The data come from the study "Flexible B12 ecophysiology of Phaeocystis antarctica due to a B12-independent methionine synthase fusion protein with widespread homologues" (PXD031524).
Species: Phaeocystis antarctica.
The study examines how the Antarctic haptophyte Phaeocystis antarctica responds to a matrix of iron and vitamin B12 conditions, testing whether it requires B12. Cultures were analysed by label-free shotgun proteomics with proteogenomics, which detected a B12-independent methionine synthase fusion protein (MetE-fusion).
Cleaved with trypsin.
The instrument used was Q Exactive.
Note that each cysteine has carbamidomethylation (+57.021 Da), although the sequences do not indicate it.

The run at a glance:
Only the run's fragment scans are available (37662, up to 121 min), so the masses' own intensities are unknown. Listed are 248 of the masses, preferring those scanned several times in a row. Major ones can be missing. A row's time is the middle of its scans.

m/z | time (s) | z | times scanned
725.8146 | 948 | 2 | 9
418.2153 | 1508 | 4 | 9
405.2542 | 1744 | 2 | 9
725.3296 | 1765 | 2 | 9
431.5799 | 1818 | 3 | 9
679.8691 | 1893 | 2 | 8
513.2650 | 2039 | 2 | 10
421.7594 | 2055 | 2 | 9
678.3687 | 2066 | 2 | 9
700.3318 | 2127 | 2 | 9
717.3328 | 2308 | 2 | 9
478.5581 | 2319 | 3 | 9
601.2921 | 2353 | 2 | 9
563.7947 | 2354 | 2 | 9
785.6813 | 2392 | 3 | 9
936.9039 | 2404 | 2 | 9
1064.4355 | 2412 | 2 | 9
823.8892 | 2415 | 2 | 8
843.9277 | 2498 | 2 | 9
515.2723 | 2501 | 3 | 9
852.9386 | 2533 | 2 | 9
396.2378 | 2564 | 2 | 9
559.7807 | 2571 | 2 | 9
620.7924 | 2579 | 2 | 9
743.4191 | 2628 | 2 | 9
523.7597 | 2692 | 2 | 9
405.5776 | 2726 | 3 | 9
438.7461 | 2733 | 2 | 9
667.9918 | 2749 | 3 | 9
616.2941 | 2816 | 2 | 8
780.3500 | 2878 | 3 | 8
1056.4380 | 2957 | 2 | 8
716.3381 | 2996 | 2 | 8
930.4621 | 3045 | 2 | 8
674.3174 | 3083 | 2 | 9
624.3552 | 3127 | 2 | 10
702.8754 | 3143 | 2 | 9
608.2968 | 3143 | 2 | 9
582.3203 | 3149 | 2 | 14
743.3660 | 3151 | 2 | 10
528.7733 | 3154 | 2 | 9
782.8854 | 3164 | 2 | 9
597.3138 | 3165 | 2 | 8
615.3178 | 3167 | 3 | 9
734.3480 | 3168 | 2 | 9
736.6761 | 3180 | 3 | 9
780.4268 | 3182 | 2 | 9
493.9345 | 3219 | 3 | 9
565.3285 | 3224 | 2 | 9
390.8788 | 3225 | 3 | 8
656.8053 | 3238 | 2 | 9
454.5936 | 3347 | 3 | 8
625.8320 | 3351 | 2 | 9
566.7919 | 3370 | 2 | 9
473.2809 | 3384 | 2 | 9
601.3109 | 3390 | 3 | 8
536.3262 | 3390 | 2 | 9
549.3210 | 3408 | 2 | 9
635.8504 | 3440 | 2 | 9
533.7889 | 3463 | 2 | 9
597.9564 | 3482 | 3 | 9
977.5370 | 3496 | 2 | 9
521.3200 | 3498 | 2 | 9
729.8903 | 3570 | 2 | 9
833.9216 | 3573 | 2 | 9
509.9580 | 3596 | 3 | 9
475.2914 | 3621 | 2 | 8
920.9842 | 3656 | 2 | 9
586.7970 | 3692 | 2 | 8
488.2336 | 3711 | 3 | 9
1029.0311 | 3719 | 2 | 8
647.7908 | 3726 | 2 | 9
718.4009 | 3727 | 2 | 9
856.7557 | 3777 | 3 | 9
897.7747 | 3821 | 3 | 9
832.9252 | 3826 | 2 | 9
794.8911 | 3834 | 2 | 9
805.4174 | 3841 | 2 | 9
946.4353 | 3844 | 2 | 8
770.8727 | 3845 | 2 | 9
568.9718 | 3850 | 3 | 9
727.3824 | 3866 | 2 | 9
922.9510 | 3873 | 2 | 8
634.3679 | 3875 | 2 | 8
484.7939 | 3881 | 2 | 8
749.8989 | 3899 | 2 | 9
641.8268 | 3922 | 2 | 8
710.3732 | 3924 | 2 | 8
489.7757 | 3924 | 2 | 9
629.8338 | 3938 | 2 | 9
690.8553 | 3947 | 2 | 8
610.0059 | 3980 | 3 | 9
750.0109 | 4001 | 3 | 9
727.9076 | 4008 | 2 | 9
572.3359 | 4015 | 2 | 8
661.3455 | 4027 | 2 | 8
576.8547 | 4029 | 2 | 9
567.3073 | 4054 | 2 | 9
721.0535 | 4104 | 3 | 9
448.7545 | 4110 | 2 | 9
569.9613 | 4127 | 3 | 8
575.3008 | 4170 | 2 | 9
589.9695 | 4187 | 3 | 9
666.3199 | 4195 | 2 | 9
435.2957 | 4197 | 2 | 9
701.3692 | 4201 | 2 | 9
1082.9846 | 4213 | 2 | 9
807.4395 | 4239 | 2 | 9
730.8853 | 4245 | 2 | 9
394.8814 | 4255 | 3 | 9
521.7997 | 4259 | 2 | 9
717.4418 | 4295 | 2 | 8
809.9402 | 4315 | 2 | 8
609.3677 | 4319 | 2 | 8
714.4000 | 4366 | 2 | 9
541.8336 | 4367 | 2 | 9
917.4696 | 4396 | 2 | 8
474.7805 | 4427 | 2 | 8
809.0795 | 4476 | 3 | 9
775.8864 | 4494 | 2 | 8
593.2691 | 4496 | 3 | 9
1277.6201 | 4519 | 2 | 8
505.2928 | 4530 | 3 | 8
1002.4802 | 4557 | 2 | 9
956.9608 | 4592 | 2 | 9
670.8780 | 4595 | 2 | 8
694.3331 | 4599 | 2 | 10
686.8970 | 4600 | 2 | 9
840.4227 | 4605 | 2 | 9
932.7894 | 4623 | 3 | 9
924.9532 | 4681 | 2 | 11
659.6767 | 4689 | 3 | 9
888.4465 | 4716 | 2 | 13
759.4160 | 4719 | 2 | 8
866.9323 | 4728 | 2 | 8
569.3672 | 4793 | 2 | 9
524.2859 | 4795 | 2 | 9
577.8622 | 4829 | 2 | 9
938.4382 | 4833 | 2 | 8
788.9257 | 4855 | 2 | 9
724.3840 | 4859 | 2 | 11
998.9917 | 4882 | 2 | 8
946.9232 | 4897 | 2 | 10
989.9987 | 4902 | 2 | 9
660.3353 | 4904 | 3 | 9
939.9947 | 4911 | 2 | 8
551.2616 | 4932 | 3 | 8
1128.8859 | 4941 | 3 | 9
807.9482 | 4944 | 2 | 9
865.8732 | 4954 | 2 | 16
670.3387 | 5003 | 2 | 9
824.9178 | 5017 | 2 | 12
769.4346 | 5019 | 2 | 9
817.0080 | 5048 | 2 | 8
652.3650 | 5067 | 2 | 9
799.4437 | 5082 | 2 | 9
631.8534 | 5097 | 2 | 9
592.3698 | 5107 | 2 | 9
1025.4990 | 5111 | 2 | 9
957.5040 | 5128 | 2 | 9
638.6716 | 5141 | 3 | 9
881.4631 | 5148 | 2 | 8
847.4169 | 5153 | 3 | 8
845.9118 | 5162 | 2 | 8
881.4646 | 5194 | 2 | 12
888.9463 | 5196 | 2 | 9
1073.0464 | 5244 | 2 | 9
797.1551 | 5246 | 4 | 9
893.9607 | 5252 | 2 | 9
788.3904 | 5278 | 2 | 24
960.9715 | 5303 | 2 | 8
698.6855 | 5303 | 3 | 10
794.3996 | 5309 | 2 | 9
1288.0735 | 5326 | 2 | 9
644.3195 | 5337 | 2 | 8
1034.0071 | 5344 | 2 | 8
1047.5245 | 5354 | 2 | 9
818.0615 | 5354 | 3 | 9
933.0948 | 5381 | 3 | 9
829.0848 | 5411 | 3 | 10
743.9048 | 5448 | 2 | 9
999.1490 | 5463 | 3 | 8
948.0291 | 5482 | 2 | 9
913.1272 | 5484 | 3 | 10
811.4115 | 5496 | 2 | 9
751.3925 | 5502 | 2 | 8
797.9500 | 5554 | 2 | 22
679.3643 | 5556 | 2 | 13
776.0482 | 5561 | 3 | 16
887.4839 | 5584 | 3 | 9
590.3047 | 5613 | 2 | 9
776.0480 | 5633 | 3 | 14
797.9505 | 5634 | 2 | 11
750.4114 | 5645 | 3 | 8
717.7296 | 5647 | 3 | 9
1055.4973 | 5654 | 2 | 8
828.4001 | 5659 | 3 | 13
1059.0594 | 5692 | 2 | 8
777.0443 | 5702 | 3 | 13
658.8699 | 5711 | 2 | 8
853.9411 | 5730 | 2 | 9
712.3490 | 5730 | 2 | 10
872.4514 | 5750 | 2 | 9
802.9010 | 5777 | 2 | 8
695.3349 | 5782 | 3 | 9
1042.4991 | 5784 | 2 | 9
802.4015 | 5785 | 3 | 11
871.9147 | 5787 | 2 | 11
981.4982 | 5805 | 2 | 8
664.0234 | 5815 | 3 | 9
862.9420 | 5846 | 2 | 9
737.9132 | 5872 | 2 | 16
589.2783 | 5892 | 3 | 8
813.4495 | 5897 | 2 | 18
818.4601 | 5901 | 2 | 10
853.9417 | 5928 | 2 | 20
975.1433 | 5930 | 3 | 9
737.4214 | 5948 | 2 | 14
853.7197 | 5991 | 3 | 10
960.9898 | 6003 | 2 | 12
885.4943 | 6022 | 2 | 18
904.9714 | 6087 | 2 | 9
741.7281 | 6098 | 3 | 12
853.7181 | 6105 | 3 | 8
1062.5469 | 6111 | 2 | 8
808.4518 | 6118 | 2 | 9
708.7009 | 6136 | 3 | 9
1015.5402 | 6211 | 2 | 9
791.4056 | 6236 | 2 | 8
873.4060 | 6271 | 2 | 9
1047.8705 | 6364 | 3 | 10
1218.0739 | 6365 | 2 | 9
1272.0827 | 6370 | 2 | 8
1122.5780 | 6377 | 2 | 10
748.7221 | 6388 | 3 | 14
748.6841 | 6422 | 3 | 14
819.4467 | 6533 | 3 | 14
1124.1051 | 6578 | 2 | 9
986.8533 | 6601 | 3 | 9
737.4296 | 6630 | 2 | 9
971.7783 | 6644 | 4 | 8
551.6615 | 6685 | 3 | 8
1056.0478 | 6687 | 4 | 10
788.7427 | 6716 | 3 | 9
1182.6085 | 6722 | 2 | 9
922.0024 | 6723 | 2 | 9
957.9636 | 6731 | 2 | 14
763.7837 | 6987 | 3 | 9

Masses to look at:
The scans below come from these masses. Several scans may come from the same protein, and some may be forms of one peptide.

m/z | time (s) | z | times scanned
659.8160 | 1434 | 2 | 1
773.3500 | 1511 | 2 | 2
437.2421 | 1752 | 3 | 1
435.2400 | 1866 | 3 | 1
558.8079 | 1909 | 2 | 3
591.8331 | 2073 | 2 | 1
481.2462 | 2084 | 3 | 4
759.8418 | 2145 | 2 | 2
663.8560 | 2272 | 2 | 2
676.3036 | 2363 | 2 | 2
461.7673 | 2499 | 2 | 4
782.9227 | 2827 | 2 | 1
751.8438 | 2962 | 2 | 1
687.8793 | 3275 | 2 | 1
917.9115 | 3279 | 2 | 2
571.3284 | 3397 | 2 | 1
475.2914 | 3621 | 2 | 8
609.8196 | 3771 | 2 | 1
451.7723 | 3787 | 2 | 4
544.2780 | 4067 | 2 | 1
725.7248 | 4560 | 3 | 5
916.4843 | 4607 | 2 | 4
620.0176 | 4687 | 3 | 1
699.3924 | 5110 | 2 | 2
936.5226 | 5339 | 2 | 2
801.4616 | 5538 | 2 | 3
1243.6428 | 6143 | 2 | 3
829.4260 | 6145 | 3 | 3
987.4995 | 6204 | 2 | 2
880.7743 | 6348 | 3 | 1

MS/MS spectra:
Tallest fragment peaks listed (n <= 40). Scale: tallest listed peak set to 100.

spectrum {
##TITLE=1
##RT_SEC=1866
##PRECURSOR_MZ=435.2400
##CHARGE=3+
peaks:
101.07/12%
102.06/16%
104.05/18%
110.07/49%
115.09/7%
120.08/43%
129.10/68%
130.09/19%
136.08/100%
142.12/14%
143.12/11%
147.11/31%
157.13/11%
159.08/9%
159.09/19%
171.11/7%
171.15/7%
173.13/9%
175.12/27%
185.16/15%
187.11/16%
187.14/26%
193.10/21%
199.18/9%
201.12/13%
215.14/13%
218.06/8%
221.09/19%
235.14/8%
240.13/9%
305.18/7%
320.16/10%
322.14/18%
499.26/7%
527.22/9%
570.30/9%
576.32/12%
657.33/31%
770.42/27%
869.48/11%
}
Assignments: Imm-Y = 136.08 | y1-H2O = 129.10 | Imm-H = 110.07 | y1 = 147.11 | y7 = 657.33 | y8 = 770.42 | a2 = 187.14 | GY-CO internal = 193.10 | y1-NH3 = 130.09 | GY internal = 221.09 | TGY internal = 322.14 | b2 = 215.14 | LS internal = 201.12 | y9 = 869.48 | y7-H2O^2 = 320.16 | LS-CO internal = 173.13 | TG internal = 159.08 | y6 = 570.30 | y5 = 499.26 | y3 = 305.18
Putative peptide: ITGYVLSAGHGTK, very high, 99%
Source protein: Uncharacterized protein (PANT1444_LOCUS6534, A0A7S0EF01)

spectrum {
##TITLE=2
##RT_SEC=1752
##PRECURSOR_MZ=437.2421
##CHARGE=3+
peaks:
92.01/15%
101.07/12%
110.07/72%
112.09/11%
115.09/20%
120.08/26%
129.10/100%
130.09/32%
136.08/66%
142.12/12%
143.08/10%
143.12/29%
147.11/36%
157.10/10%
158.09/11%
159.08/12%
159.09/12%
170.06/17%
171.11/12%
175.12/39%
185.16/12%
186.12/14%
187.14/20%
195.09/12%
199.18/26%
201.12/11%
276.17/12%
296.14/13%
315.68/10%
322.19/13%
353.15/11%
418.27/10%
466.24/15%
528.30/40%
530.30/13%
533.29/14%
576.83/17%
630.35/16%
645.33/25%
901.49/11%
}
Assignments: y1-H2O = 129.10 | Imm-H = 110.07 | y1 = 147.11 | y1-NH3 = 130.09 | a2 = 187.14 | y6 = 630.35 | b5 = 466.24 | y5 = 533.29 | TGH internal = 296.14 | y4-NH3^2 = 201.12 | y6^2 = 315.68 | y4 = 418.27
Putative peptide: LTGHGITPDGTIK, very high, 99%
Source protein: EF-hand domain-containing protein (PANT1444_LOCUS14882, A0A7S0F0C7)

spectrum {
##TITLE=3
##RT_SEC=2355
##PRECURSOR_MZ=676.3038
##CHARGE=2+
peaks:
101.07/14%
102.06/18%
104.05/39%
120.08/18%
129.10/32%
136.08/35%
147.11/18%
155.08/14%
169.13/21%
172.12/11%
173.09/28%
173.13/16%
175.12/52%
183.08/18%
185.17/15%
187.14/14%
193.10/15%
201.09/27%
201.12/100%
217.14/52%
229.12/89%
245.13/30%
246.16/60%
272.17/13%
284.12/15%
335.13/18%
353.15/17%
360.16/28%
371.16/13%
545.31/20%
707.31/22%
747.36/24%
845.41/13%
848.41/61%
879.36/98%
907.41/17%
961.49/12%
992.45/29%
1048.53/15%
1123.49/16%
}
Assignments: a2 = 201.12 | y8 = 879.36 | b2 = 229.12 | y2 = 246.16 | IM-CO internal = 217.14 | y1 = 175.12 | Imm-M = 104.05 | IM internal = 245.13 | y9 = 992.45 | b3 = 360.16 | TA internal = 173.09 | y6 = 707.31 | Imm-E = 102.06 | y10 = 1123.49 | TA-H2O internal = 155.08
Putative peptide: DIMIGDECTAAR, very high, 99%
Source protein: Actin-related protein 2 (PANT1444_LOCUS11804, A0A7S0ES19)

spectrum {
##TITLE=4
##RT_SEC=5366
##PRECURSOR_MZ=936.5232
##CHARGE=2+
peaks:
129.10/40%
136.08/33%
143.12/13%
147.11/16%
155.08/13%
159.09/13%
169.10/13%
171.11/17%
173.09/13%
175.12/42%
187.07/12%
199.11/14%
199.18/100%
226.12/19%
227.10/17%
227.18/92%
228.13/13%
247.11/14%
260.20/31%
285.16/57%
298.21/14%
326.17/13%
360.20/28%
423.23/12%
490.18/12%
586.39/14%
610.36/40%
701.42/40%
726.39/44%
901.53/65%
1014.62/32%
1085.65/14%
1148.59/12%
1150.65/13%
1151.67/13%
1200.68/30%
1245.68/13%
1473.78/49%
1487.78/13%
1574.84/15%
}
Assignments: a2 = 199.18 | b2 = 227.18 | y8 = 901.53 | y14 = 1473.78 | y6 = 701.42 | y1-H2O = 129.10 | y9 = 1014.62 | y2 = 260.20 | y11 = 1200.68 | y1 = 147.11 | y15 = 1574.84 | b3 = 298.21 | y5 = 586.39 | y10 = 1085.65 | AT-H2O internal = 155.08 | AT internal = 173.09 | DA internal = 187.07
Putative peptide: LIATGSEDALSIDNVILK, very high, 99%
Source protein: Small ribosomal subunit protein uS3c (rps3, G9FI69)

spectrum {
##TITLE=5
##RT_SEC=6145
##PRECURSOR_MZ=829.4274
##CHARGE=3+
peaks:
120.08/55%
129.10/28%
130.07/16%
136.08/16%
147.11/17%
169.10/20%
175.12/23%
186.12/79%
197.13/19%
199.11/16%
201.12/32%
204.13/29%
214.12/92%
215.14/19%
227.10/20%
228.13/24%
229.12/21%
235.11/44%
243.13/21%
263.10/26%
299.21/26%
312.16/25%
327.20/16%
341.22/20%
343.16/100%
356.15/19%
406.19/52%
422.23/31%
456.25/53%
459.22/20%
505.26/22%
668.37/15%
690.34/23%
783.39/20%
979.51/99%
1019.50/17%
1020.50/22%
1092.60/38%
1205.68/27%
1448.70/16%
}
Assignments: b3 = 214.12 | a3 = 186.12 | y4 = 406.19 | y2 = 204.13 | a2 = 129.10 | a4 = 299.21 | GGI internal = 228.13 | y7 = 690.34 | y5 = 505.26 | y10 M+1 = 1020.50 | GGIL internal = 341.22 | y10 = 1019.50 | y1 = 147.11 | b4 = 327.20
Putative peptide: VGGILGQGGTSIADIQDTLNAVSDGK, high, 90%
Source protein: Nodulation protein E (PANT1444_LOCUS21207, A0A7S0I5H8)

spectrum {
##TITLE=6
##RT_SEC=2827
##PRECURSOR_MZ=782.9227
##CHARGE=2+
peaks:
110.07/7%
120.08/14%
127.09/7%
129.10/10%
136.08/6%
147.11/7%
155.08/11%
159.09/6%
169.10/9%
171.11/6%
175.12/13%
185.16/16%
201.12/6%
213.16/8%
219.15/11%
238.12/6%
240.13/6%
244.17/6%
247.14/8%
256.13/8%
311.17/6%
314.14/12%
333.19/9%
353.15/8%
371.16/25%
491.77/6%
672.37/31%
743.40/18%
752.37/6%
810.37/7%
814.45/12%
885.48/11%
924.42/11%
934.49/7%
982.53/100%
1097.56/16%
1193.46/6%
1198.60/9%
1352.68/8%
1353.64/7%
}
Assignments: none
Putative peptide: unassigned

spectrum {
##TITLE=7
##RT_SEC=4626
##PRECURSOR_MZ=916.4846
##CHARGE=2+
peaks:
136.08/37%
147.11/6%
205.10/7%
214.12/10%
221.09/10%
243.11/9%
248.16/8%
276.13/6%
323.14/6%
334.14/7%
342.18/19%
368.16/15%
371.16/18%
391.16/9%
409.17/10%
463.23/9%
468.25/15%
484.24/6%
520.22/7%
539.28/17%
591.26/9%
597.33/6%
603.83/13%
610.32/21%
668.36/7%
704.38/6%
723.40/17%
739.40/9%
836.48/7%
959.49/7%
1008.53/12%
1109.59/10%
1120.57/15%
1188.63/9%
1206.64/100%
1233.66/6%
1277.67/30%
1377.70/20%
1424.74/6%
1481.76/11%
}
Assignments: y14 = 1377.70 | b3 = 342.18 | y11 = 1120.57 | b2 = 214.12 | y4 = 463.23 | y7 = 704.38 | y1 = 147.11 | y12 = 1233.66
Putative peptide: VNQIGSISESIAAVNMAK, high, 90%
Source protein: phosphopyruvate hydratase (PANT1444_LOCUS16982, A0A7S0HRZ2)
Probable co-eluting peptide: STYGFAPTGDILAAGYTK (2+), giving y2 = 248.16 | b4 = 409.17 | y4 = 468.25 | y5 = 539.28 | y6 = 610.32 | y7 = 723.40 | y8 = 836.48 | y10 = 1008.53 | y11 = 1109.59 | y12 = 1206.64 | y13 = 1277.67 | y14 = 1424.74 | y15 = 1481.76

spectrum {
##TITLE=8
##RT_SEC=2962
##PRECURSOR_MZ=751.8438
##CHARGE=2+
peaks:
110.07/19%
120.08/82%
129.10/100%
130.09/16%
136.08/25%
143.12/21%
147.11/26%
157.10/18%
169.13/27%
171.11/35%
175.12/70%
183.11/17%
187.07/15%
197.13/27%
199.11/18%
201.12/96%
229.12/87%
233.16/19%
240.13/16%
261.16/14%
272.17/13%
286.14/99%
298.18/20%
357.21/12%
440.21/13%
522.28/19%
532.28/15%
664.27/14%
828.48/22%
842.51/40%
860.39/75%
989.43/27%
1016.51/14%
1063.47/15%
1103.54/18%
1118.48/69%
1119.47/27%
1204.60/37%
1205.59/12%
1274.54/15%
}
Assignments: GV-CO internal = 129.10 | b3 = 286.14 | a2 = 201.12 | b2 = 229.12 | y7 = 860.39 | y1 = 175.12 | y9 = 1118.48 | LG internal = 171.11 | PV internal = 197.13 | y8 = 989.43 | PV-CO internal = 169.13 | LG-CO internal = 143.12 | GV internal = 157.10 | y5 = 664.27 | EPVN internal = 440.21
Putative peptide: DLGVEEPVNMEDR, very high, 99%
Source protein: NAD-dependent epimerase/dehydratase domain-containing protein (PANT1444_LOCUS4443, A0A7S0HGG7)

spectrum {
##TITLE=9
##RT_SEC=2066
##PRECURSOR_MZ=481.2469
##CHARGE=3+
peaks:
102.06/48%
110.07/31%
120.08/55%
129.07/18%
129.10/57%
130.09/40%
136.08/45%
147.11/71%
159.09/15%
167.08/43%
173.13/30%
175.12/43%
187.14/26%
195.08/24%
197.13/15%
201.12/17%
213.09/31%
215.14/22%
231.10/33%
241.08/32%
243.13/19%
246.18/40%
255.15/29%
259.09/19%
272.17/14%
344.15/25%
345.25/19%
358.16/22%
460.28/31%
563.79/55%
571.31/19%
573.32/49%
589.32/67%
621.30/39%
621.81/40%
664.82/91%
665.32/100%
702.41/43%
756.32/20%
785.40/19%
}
Assignments: y12^2 M+1 = 665.32 | y12^2 = 664.82 | y10^2 = 563.79 | y5 = 573.32 | y1 = 175.12 | y11^2 M+1 = 621.81 | y11^2 = 621.30 | a2 = 173.13 | y2-NH3 = 255.15 | y7 = 785.40 | b2 = 201.12 | y2 = 272.17
Putative peptide: ISDANRPDIGMPR, very high, 99%
Source protein: AMP-dependent synthetase/ligase domain-containing protein (PANT1444_LOCUS4078, A0A7S0E7J9)

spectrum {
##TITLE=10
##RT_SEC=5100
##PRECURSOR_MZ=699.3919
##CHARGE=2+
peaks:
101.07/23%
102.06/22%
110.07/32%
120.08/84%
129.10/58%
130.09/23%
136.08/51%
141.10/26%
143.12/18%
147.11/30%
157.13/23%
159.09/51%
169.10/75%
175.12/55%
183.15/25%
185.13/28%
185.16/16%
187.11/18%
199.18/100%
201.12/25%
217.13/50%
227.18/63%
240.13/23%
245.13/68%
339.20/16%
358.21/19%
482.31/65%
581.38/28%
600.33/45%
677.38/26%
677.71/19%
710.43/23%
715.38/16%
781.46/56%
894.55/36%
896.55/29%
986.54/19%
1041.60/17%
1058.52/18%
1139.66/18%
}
Assignments: a2 = 199.18 | b2 = 227.18 | y1-H2O = 129.10 | Imm-W = 159.09 | y6 = 600.33 | y1 = 147.11 | y1-NH3 = 130.09 | y2-NH3 = 187.11 | y10 = 1058.52
Putative peptide: IILSAWNPADLGK, high, 90%
Source protein: Bifunctional dihydrofolate reductase-thymidylate synthase (PANT1444_LOCUS18158, A0A7S0NCI7)

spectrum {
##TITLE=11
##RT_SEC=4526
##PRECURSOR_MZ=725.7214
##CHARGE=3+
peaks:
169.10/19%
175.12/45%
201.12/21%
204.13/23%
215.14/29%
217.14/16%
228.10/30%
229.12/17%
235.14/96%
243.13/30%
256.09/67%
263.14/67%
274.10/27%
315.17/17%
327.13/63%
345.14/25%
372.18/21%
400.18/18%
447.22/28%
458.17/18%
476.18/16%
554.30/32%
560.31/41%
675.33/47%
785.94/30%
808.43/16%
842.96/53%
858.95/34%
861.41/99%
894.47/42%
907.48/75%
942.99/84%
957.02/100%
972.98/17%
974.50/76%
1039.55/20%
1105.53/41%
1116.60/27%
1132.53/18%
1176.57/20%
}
Assignments: b18^2 = 942.99 | y1 = 175.12 | y16^2 = 894.47 | y15^2 = 858.95 | y10 = 1132.53 | y14^2 = 808.43
Putative peptide: AAFPATTILRPAPIYGDEDR isolated at M+1, high, 90%
Source protein: NAD-dependent epimerase/dehydratase domain-containing protein (PANT1444_LOCUS4443, A0A7S0HGG7)

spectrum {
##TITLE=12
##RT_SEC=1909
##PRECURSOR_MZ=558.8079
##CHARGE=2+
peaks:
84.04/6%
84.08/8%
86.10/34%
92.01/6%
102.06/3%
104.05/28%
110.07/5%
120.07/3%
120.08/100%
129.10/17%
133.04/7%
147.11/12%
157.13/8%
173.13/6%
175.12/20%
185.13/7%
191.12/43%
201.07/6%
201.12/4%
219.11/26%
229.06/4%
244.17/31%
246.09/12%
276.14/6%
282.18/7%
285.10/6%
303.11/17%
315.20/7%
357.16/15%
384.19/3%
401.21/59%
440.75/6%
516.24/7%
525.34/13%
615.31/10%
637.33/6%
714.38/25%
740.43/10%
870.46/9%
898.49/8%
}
Assignments: Imm-F = 120.08 | a2 = 191.12 | Imm-L/I = 86.10 | y2 = 244.17 | b2 = 219.11 | y1-H2O = 129.10 | y5 = 525.34 | y1 = 147.11 | y8 = 740.43 | Imm-K-NH3 = 84.08 | y10 = 898.49 | LA-CO internal = 157.13 | y3 = 315.20 | LA internal = 185.13 | APL internal = 282.18 | b3 = 276.14 | y10-H2O^2 = 440.75
Putative peptide: FAGTGSAPLAPK, very high, 99%
Source protein: AMP-dependent synthetase/ligase domain-containing protein (PANT1444_LOCUS4078, A0A7S0E7J9)

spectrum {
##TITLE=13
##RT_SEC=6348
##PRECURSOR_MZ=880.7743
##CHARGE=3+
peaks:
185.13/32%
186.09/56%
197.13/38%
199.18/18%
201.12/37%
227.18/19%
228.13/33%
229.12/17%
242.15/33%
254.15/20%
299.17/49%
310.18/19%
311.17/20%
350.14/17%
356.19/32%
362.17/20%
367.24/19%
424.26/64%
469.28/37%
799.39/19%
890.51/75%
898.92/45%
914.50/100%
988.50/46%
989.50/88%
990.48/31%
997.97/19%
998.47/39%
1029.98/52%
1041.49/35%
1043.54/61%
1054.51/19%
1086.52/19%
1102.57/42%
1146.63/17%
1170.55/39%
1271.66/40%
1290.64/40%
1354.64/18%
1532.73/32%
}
Assignments: y7 = 890.51 | y17^2 = 1029.98 | LGQ internal = 299.17 | y15^2 = 898.92 | y17-CH4SO^2 M+1 = 998.47 | b5 = 469.28 | b3 = 228.13 | y13-CH4SO = 1532.73 | b4 = 356.19 | y17-CH4SO^2 = 997.97 | y18^2 = 1086.52 | y18-CH4SO^2 = 1054.51 | y2 = 310.18 | y11 = 1354.64 | FDS internal = 350.14
Putative peptide: GLGQLIFDSINQSDM[+15.9949]DVRPDLYK, high, 90%
Source protein: Actin-related protein 2 (PANT1444_LOCUS11804, A0A7S0ES19)

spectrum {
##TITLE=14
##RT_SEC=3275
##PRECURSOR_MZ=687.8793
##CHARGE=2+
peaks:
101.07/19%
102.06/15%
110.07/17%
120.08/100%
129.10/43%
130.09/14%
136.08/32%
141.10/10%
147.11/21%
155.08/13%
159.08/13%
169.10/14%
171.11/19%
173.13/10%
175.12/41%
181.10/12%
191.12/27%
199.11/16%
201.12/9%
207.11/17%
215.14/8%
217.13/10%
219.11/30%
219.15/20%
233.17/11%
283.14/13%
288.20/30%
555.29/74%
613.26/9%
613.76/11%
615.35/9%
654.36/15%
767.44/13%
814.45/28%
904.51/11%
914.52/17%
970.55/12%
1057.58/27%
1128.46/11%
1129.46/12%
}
Assignments: Imm-F = 120.08 | y1 = 175.12 | b2 = 219.11 | y8 = 814.45 | y11 = 1057.58 | a2 = 191.12 | Imm-Q = 101.07 | y10 = 970.55 | y6 = 615.35
Putative peptide: AFVSGVQAANALAR, high, 90%
Source protein: Amine oxidase domain-containing protein (PANT1444_LOCUS13229, A0A7S0EVN5)

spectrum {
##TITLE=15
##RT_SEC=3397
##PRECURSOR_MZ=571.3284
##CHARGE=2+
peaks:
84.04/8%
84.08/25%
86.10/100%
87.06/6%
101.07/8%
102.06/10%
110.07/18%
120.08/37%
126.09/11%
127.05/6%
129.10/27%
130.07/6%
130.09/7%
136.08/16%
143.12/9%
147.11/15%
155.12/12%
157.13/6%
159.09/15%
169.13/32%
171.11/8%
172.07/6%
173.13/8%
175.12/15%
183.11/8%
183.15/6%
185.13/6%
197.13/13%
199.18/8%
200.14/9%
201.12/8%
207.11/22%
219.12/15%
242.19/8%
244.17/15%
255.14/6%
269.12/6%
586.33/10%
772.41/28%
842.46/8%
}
Assignments: Imm-L/I = 86.10 | y1-H2O = 129.10 | Imm-K-NH3 = 84.08 | y1 = 147.11 | Imm-E = 102.06 | Imm-E-H2O = 84.04 | a2 = 173.13 | y2-H2O = 242.19 | b2-H2O = 183.11 | b2 = 201.12 | y8 = 842.46 | y1-NH3 = 130.09
Putative peptide: ISVGEAPDLIK, high, 90%
Source protein: GOLD domain-containing protein (PANT1444_LOCUS6838, A0A7S0ECA5)

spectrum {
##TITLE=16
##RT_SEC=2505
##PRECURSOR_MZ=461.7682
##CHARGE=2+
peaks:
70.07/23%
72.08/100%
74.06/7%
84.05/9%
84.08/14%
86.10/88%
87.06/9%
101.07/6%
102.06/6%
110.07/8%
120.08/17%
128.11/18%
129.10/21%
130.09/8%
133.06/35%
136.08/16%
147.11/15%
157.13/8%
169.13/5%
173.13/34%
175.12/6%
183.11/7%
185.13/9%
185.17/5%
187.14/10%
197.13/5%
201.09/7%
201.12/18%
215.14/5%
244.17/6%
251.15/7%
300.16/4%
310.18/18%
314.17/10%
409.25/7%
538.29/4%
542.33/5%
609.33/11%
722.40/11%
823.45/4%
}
Assignments: Imm-V = 72.08 | Imm-L/I = 86.10 | a2 = 173.13 | y1-H2O = 129.10 | b2 = 201.12 | y2 = 310.18 | Imm-Y = 136.08 | y1 = 147.11 | Imm-K-NH3 = 84.08 | y6 = 722.40 | y5 = 609.33 | TL-CO internal = 187.14 | LAE internal = 314.17 | LA internal = 185.13 | Imm-E-H2O = 84.05 | y1-NH3 = 130.09 | LA-CO internal = 157.13 | b2-H2O = 183.11 | y3 = 409.25 | Imm-T = 74.06 | AE internal = 201.09 | Imm-E = 102.06 | TL internal = 215.14 | TL-H2O internal = 197.13 | AEV internal = 300.16 | y7 = 823.45 | y4 = 538.29
Putative peptide: VTLAEVYK, very high, 99%
Source protein: Semialdehyde dehydrogenase dimerisation domain-containing protein (PANT1444_LOCUS19412, A0A6T7TWS6)

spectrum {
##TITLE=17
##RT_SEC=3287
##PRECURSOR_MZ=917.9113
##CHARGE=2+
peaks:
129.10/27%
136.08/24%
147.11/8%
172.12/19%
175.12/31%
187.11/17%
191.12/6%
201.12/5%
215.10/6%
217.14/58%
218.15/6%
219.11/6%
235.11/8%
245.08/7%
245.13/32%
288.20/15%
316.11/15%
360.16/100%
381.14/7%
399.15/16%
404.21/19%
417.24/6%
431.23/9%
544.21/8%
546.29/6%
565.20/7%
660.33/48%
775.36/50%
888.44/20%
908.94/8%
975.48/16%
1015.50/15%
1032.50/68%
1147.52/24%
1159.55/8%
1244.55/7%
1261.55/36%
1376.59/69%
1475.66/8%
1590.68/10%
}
Assignments: none
Putative peptide: no confident match

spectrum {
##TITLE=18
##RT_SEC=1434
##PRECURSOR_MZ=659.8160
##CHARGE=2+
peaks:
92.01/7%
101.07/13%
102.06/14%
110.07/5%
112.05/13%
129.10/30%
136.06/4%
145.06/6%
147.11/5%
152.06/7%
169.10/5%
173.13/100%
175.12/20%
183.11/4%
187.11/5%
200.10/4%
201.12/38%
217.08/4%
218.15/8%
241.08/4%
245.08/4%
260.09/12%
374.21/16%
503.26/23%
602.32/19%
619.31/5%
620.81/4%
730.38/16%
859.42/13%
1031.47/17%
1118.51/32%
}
Assignments: a2 = 173.13 | b2 = 201.12 | y10 = 1118.51 | y4 = 503.26 | y1 = 175.12 | y5 = 602.32 | y9 = 1031.47 | y3 = 374.21 | y6 = 730.38 | Imm-E = 102.06 | Imm-Q = 101.07 | y7 = 859.42 | SGD internal = 260.09 | SG internal = 145.06 | DE-CO internal = 217.08 | DE internal = 245.08 | AQ internal = 200.10 | b2-H2O = 183.11
Putative peptide: SLSGDEQVEAQR, very high, 99%
Source protein: Uncharacterized protein (PANT1444_LOCUS21101, A0A7S0NG03)

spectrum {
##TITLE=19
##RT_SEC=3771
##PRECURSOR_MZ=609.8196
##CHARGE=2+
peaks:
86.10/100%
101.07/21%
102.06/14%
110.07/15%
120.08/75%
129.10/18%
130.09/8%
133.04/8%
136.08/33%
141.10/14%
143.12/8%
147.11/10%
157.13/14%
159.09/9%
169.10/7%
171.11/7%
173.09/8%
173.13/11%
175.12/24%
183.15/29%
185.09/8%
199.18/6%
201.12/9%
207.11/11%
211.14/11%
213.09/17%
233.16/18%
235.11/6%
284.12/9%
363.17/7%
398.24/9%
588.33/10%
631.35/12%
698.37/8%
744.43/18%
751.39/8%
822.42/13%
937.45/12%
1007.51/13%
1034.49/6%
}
Assignments: Imm-L/I = 86.10 | Imm-Y = 136.08 | y1 = 175.12 | Imm-Q = 101.07 | a2 = 157.13 | y6 = 822.42 | y7 = 937.45 | y4 = 588.33 | PDA internal = 284.12 | Imm-W = 159.09 | y5 = 751.39 | y8 = 1034.49
Putative peptide: ALPDAYWQVR, very high, 99%
Source protein: Uncharacterized protein (PANT1444_LOCUS5477, A0A7S0EA05)

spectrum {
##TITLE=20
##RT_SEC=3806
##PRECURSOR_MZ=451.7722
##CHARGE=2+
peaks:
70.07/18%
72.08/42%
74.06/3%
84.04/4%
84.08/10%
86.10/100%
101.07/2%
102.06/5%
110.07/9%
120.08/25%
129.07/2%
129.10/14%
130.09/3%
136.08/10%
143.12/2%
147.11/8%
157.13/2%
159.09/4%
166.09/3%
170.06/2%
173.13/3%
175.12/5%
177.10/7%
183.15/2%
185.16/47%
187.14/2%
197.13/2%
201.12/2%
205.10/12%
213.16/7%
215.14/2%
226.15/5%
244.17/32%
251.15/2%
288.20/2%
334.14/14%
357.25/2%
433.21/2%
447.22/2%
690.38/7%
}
Assignments: Imm-L/I = 86.10 | a2 = 185.16 | Imm-V = 72.08 | y2 = 244.17 | Imm-F = 120.08 | Imm-P = 70.07 | y1-H2O = 129.10 | GFE internal = 334.14 | GF internal = 205.10 | Imm-K-NH3 = 84.08 | y1 = 147.11 | b2 = 213.16 | y6 = 690.38 | GF-CO internal = 177.10 | Imm-E = 102.06 | y2-H2O = 226.15 | Imm-E-H2O = 84.04 | y1-NH3 = 130.09 | y3 = 357.25 | VGFE internal = 433.21 | GFEI internal = 447.22
Putative peptide: LVGFEIPK, very high, 98%
Source protein: AMP-dependent synthetase/ligase domain-containing protein (PANT1444_LOCUS4078, A0A7S0E7J9)

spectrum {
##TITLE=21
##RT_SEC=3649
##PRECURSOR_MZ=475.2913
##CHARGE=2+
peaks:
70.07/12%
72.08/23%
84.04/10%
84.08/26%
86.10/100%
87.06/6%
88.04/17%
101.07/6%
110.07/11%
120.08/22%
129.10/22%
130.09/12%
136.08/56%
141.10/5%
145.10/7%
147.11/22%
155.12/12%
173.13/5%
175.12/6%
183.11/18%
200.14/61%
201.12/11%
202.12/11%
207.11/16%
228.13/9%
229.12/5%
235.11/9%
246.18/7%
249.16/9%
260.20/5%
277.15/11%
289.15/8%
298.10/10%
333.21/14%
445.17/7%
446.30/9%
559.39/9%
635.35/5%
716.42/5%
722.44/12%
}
Assignments: Imm-L/I = 86.10 | a2 = 200.14 | Imm-Y = 136.08 | Imm-K-NH3 = 84.08 | Imm-V = 72.08 | y1-H2O = 129.10 | y1 = 147.11 | IS-H2O internal = 183.11 | y3 = 333.21 | y6 = 722.44 | y1-NH3 = 130.09 | IS internal = 201.12 | LY internal = 277.15 | LY-CO internal = 249.16 | y4 = 446.30 | b2 = 228.13 | y5 = 559.39 | y2 = 246.18 | a1 = 87.06 | IS-CO internal = 173.13
Putative peptide: NLYIISVK, very high, 99%
Source protein: 60S ribosomal protein L23 (PANT1444_LOCUS20508, A0A7S0I4L7)

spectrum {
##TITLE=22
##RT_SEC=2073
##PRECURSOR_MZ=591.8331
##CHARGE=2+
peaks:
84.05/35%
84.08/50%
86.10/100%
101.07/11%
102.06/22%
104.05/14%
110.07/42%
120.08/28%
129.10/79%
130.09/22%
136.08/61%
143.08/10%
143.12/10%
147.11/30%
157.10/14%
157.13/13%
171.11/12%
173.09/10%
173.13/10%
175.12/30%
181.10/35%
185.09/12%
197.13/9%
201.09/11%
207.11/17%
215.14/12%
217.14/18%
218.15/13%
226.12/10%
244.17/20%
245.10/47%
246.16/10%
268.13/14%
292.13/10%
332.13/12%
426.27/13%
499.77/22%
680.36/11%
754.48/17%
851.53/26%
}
Assignments: y1-H2O = 129.10 | Imm-K-NH3 = 84.08 | b2 = 245.10 | b2-CH4SO = 181.10 | y1 = 147.11 | y9 = 851.53 | y1-NH3 = 130.09 | y8 = 754.48 | Imm-M = 104.05 | b3-CH4SO = 268.13 | y2 = 218.15 | y9^2 = 426.27 | b3 = 332.13
Putative peptide: M[+15.9949]PSPPVAVAVAK, high, 90%
Source protein: Uncharacterized protein (PANT1444_LOCUS8403, A0A7S0EI42)

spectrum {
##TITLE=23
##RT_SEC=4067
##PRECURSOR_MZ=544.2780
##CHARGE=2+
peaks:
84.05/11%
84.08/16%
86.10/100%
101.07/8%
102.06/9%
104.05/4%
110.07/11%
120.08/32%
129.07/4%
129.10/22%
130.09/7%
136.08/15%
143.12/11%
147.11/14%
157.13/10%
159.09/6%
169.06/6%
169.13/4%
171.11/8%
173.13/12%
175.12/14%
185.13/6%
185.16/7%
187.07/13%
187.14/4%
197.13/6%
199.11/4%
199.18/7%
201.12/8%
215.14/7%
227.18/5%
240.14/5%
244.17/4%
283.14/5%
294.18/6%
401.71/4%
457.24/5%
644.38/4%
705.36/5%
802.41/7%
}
Assignments: Imm-F = 120.08 | y1-H2O = 129.10 | Imm-K-NH3 = 84.08 | Imm-Y = 136.08 | y1 = 147.11 | b2 = 187.07 | Imm-E-H2O = 84.05 | a1 = 102.06 | y1-NH3 = 130.09 | y6 = 802.41 | b2-H2O = 169.06 | y2 = 294.18 | y5 = 705.36 | y3 = 457.24 | y6^2 = 401.71
Putative peptide: EGVPTFYFK, very high, 99%
Source protein: Eukaryotic translation initiation factor 3 subunit C N-terminal domain-containing protein (PANT1444_LOCUS2131, A0A7S0HAK4)

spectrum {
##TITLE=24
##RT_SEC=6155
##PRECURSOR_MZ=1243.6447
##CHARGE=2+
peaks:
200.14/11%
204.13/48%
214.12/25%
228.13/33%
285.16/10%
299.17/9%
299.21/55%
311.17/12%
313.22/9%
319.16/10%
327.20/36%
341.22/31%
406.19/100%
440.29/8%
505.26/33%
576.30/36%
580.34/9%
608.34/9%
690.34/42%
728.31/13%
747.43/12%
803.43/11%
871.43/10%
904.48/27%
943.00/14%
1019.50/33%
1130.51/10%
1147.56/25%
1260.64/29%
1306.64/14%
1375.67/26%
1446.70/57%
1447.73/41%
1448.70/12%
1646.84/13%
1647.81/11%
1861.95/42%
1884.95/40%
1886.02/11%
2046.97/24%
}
The same neutral mass as scan 5, in a different charge state and at about the same time. The peaks in common include scan 5's b3, b4, y2, y4, y5, y7 and y10.
Assignments: y4 = 406.19 | y14 = 1446.70 | a4 = 299.21 | y2 = 204.13 | y19 = 1861.95 | y7 = 690.34 | y6 = 576.30 | b4 = 327.20 | LN internal = 228.13 | y10 = 1019.50 | y5 = 505.26 | GGIL internal = 341.22 | y12 = 1260.64 | y9 = 904.48 | y13 = 1375.67 | b3 = 214.12 | y11 = 1147.56 | y21 = 2046.97 | y16 = 1646.84 | LN-CO internal = 200.14 | y8 = 803.43 | NAV internal = 285.16 | y3 = 319.16 | y11-NH3 = 1130.51 | LGQ internal = 299.17 | b7-NH3 = 608.34 | b5 = 440.29
Putative peptide: VGGILGQGGTSIADIQDTLNAVSDGK, very high, 99%
Source protein: Nodulation protein E (PANT1444_LOCUS21207, A0A7S0I5H8)

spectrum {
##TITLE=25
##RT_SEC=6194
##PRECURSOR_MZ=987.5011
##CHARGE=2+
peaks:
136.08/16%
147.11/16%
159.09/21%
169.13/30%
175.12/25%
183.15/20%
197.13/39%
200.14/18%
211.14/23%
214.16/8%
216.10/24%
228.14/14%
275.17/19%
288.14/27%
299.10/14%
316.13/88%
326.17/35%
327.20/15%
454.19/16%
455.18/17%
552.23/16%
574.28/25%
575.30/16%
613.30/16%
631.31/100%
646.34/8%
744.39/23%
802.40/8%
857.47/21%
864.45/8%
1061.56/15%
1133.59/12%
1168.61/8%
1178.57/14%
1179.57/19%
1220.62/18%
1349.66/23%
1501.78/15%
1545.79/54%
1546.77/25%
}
Assignments: y11 M+1 = 1179.57 | b4-NH3 = 455.18 | b5-NH3 = 552.23 | b4-H2O = 454.19 | y1 = 147.11 | y5 = 575.30 | y14 = 1501.78 | y11 = 1178.57 | a2 = 214.16 | y6 = 646.34 | y8 = 864.45
Putative peptide: QLDDPLLNEAFAAADLEK isolated at M+1, high, 90%
Source protein: Mitofilin (PANT1444_LOCUS10315, A0A7S0ELG0)

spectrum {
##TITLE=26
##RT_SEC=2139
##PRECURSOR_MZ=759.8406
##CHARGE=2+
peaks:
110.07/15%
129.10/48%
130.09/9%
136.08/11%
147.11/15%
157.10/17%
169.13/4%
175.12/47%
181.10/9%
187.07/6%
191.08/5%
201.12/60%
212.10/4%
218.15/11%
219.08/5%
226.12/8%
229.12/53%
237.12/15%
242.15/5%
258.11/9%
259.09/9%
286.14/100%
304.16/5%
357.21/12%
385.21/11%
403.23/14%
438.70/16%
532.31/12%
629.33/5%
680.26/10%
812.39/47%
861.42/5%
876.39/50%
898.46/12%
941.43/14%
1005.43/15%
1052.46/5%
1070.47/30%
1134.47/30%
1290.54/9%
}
Relative to scan 8, this peptide measures about 15.99 Da heavier. Shared peaks include that scan's b2, b3 and y1. Moved by the same mass: scan 8's y5 to 680.26, y7 to 876.39, y8 to 1005.43, y9 to 1134.47.
Assignments: b3 = 286.14 | a2 = 201.12 | b2 = 229.12 | y7 = 876.39 | GV-CO internal = 129.10 | y1 = 175.12 | y7-CH4SO = 812.39 | y9 = 1134.47 | y9-CH4SO = 1070.47 | GV internal = 157.10 | y7^2 = 438.70 | y8 = 1005.43 | y8-CH4SO = 941.43 | a4 = 357.21 | b4 = 385.21 | y5 = 680.26 | EE internal = 259.09
Putative peptide: DLGVEEPVNM[+15.9949]EDR, very high, 99%
Source protein: NAD-dependent epimerase/dehydratase domain-containing protein (PANT1444_LOCUS4443, A0A7S0HGG7)

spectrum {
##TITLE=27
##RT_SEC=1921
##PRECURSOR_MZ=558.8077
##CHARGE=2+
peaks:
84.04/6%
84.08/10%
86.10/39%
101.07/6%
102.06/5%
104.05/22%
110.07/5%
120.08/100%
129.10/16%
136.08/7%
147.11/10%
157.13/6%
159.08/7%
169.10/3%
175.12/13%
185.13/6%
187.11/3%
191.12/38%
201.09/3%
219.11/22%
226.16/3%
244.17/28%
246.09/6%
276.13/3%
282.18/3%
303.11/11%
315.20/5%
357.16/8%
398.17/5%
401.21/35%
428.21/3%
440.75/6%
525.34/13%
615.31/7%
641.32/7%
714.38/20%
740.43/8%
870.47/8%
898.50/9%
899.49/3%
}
Same precursor as scan 12 and at about the same time. The peaks in common include that scan's b2, b3, y1, y2, y3, y5, y8 and y10.
Assignments: Imm-F = 120.08 | Imm-L/I = 86.10 | a2 = 191.12 | y2 = 244.17 | b2 = 219.11 | y1-H2O = 129.10 | y5 = 525.34 | Imm-K-NH3 = 84.08 | y1 = 147.11 | y10 = 898.50 | y8 = 740.43 | GT internal = 159.08 | LA internal = 185.13 | y10-H2O^2 = 440.75 | LA-CO internal = 157.13 | y3 = 315.20 | b3 = 276.13 | AP internal = 169.10 | APL internal = 282.18 | y2-H2O = 226.16
Putative peptide: FAGTGSAPLAPK, very high, 99%
Source protein: AMP-dependent synthetase/ligase domain-containing protein (PANT1444_LOCUS4078, A0A7S0E7J9)

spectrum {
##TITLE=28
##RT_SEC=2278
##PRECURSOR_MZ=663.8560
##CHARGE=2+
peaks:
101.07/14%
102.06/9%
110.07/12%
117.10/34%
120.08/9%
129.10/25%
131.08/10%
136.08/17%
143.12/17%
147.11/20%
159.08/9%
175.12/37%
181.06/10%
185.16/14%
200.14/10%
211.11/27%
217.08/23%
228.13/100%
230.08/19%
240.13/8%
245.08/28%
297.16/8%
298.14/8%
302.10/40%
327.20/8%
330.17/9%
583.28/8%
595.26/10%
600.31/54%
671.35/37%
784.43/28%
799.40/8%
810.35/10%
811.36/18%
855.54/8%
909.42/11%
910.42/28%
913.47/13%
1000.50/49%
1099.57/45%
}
Assignments: b2 = 228.13 | y6 = 600.31 | y10 = 1000.50 | y11 = 1099.57 | y1 = 175.12 | y7 = 671.35 | y8 = 784.43 | b2-NH3 = 211.11 | SE internal = 217.08 | Imm-Q = 101.07 | y9 = 913.47 | a2 = 200.14 | Imm-E = 102.06 | SEL internal = 330.17 | y6-NH3 = 583.28 | APGA internal = 297.16 | b3 = 327.20
Putative peptide: VQVSELAPGAAER, very high, 99%
Source protein: K Homology domain-containing protein (PANT1444_LOCUS4918, A0A7S0E7D2)
Probable co-eluting peptide: DEGIVTNPYCR (2+), giving b2 = 245.08 | b3 = 302.10 | y4 = 595.26 | y6 = 810.35 | y7 = 909.42

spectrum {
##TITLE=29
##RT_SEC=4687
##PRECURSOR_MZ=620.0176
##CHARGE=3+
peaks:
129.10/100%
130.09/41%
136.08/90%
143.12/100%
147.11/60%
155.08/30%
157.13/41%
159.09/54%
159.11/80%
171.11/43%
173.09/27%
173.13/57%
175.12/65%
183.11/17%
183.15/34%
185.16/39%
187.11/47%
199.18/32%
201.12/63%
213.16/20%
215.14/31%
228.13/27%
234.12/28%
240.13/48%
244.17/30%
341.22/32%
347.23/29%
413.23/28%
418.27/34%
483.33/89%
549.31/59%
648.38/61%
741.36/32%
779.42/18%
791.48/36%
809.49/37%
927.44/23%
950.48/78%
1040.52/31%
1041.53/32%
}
Assignments: y1-H2O = 129.10 | b4 = 483.33 | y9 = 950.48 | y4-NH3^2 = 201.12 | y6 = 648.38 | y1 = 147.11 | y5 = 549.31 | y1-NH3 = 130.09 | b8 = 809.49 | b8-H2O = 791.48 | y4 = 418.27 | y3 = 347.23 | b2 = 228.13 | y7 = 779.42
Putative peptide: LNK[+14.0157]IPGATVGNMVMATVK, high, 85%; else something else, very low, 15%
Source protein: 60S ribosomal protein L23 (PANT1444_LOCUS20508, A0A7S0I4L7)

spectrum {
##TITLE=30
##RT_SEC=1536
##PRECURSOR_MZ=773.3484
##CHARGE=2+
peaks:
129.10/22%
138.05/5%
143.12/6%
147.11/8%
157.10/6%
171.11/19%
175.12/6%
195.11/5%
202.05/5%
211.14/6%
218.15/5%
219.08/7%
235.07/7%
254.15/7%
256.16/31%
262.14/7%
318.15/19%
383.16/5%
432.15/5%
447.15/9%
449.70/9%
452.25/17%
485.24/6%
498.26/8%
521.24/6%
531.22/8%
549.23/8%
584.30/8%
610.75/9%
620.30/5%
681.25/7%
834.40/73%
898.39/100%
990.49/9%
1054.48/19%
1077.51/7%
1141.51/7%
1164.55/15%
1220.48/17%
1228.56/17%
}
Assignments: y8 = 898.39 | y8-CH4SO = 834.40 | y1-H2O = 129.10 | y10 = 1054.48 | b2 = 171.11 | b3 = 318.15 | y4 = 452.25 | y12 = 1228.56 | y12-CH4SO = 1164.55 | PSM[+15.9949]D internal = 447.15 | y10-CH4SO = 990.49 | y8^2 = 449.70 | b7-CH4SO = 584.30 | b6-H2O = 531.22 | b6 = 549.23 | y1 = 147.11 | M[+15.9949]S internal = 235.07 | b3-CH4SO = 254.15 | y11 = 1141.51 | AM[+15.9949] internal = 219.08 | PSM[+15.9949]DAY internal = 681.25 | a2 = 143.12 | GV internal = 157.10 | a6 = 521.24 | b6-CH4SO = 485.24 | y2 = 218.15
Putative peptide: VAM[+15.9949]SSGVPSM[+15.9949]DAYAK, very high, 99%
Source protein: Uncharacterized protein (PANT1444_LOCUS6534, A0A7S0EF01)

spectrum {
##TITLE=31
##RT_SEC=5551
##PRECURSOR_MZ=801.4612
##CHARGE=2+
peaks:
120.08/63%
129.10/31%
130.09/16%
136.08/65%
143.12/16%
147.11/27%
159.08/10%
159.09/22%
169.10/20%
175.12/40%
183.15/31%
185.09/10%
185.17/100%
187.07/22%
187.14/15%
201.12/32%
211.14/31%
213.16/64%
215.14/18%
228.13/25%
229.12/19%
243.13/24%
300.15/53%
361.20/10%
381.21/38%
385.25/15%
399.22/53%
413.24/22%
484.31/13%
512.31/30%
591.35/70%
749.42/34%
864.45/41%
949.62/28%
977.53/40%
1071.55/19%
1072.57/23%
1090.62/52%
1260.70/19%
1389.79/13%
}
Assignments: a2 = 185.17 | y5 = 591.35 | b2 = 213.16 | Imm-F = 120.08 | b4 = 399.22 | IEG internal = 300.15 | y10 = 1090.62 | y8 = 864.45 | y9 = 977.53 | y3 = 381.21 | y7 = 749.42 | ID-CO internal = 201.12 | y1-H2O = 129.10 | PI-CO internal = 183.15 | PI internal = 211.14 | b5 = 512.31 | y1 = 147.11 | IE internal = 243.13 | IEGI internal = 413.24 | EG internal = 187.07 | ID internal = 229.12 | IE-CO internal = 215.14 | y1-NH3 = 130.09 | GT internal = 159.08
Putative peptide: VIEGIIIDGTPIFSK, very high, 99%
Source protein: Cyclic nucleotide-binding domain-containing protein (PANT1444_LOCUS20188, A0A7S0I3S2)

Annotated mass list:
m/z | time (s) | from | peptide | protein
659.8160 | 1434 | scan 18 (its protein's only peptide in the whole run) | SLSGDEQVEAQR | Uncharacterized protein (A0A7S0NG03) (rests on one peptide)
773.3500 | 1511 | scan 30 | VAM[+15.9949]SSGVPSM[+15.9949]DAYAK | Uncharacterized protein (A0A7S0EF01)
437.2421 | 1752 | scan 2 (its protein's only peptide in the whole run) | LTGHGITPDGTIK | EF-hand domain-containing protein (A0A7S0F0C7) (rests on one peptide)
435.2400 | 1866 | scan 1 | ITGYVLSAGHGTK | Uncharacterized protein (A0A7S0EF01)
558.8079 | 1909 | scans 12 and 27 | FAGTGSAPLAPK | AMP-dependent synthetase/ligase domain-containing protein (A0A7S0E7J9)
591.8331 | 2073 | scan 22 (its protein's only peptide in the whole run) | M[+15.9949]PSPPVAVAVAK | Uncharacterized protein (A0A7S0EI42) (rests on one peptide)
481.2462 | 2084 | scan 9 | ISDANRPDIGMPR | AMP-dependent synthetase/ligase domain-containing protein (A0A7S0E7J9)
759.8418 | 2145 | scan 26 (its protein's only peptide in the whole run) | DLGVEEPVNM[+15.9949]EDR | NAD-dependent epimerase/dehydratase domain-containing protein (A0A7S0HGG7) (rests on one peptide)
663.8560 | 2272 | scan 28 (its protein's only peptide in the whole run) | VQVSELAPGAAER | K Homology domain-containing protein (A0A7S0E7D2) (rests on one peptide)
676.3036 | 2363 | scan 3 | DIMIGDECTAAR | Actin-related protein 2 (A0A7S0ES19)
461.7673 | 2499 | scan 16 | VTLAEVYK | Semialdehyde dehydrogenase dimerisation domain-containing protein (A0A6T7TWS6)
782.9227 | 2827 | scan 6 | unknown | -
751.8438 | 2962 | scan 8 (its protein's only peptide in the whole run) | DLGVEEPVNMEDR | NAD-dependent epimerase/dehydratase domain-containing protein (A0A7S0HGG7) (rests on one peptide)
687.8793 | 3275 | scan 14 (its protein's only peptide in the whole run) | AFVSGVQAANALAR | Amine oxidase domain-containing protein (A0A7S0EVN5) (rests on one peptide)
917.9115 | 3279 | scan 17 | unknown | -
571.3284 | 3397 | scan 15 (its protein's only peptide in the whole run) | ISVGEAPDLIK | GOLD domain-containing protein (A0A7S0ECA5) (rests on one peptide)
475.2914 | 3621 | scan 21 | NLYIISVK | 60S ribosomal protein L23 (A0A7S0I4L7)
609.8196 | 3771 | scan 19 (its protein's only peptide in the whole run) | ALPDAYWQVR | Uncharacterized protein (A0A7S0EA05) (rests on one peptide)
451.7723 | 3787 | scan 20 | LVGFEIPK | AMP-dependent synthetase/ligase domain-containing protein (A0A7S0E7J9)
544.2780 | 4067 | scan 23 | EGVPTFYFK | Eukaryotic translation initiation factor 3 subunit C N-terminal domain-containing protein (A0A7S0HAK4)
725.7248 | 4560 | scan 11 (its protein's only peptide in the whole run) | AAFPATTILRPAPIYGDEDR isolated at M+1 | NAD-dependent epimerase/dehydratase domain-containing protein (A0A7S0HGG7) (rests on one peptide)
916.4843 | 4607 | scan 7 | VNQIGSISESIAAVNMAK | phosphopyruvate hydratase (A0A7S0HRZ2)
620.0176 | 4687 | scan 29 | LNK[+14.0157]IPGATVGNMVMATVK | 60S ribosomal protein L23 (A0A7S0I4L7)
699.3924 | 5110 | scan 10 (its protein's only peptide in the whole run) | IILSAWNPADLGK | Bifunctional dihydrofolate reductase-thymidylate synthase (A0A7S0NCI7) (rests on one peptide)
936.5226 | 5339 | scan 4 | LIATGSEDALSIDNVILK | rps3
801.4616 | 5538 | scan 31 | VIEGIIIDGTPIFSK | Cyclic nucleotide-binding domain-containing protein (A0A7S0I3S2)
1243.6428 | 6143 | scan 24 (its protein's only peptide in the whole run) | VGGILGQGGTSIADIQDTLNAVSDGK | Nodulation protein E (A0A7S0I5H8) (rests on one peptide)
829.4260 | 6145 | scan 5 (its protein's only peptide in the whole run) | VGGILGQGGTSIADIQDTLNAVSDGK | Nodulation protein E (A0A7S0I5H8) (rests on one peptide)
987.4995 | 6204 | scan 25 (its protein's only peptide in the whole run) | QLDDPLLNEAFAAADLEK isolated at M+1 | Mitofilin (A0A7S0ELG0) (rests on one peptide)
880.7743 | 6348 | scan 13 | GLGQLIFDSINQSDM[+15.9949]DVRPDLYK | Actin-related protein 2 (A0A7S0ES19)

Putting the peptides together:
- Scans 1 and 30: 2 peptides of Uncharacterized protein (PANT1444_LOCUS6534, A0A7S0EF01). These scans cover residues 475-489 and 1184-1196 of its 1226 residues.
- Scans 3 and 13: 2 peptides of Actin-related protein 2 (PANT1444_LOCUS11804, A0A7S0ES19). These scans cover residues 51-62 and 273-295 of its 386 residues.
- Scans 8, 11 and 26: 2 peptides of NAD-dependent epimerase/dehydratase domain-containing protein (PANT1444_LOCUS4443, A0A7S0HGG7). These scans cover residues 168-187 and 310-322 of its 347 residues.
- Scans 9, 12, 20 and 27: 3 peptides of AMP-dependent synthetase/ligase domain-containing protein (PANT1444_LOCUS4078, A0A7S0E7J9). These scans cover residues 45-56, 116-128 and 281-288 of its 329 residues.
- Scans 21 and 29: 2 peptides of 60S ribosomal protein L23 (PANT1444_LOCUS20508, A0A7S0I4L7). These scans cover residues 36-43 and 49-66 of its 141 residues.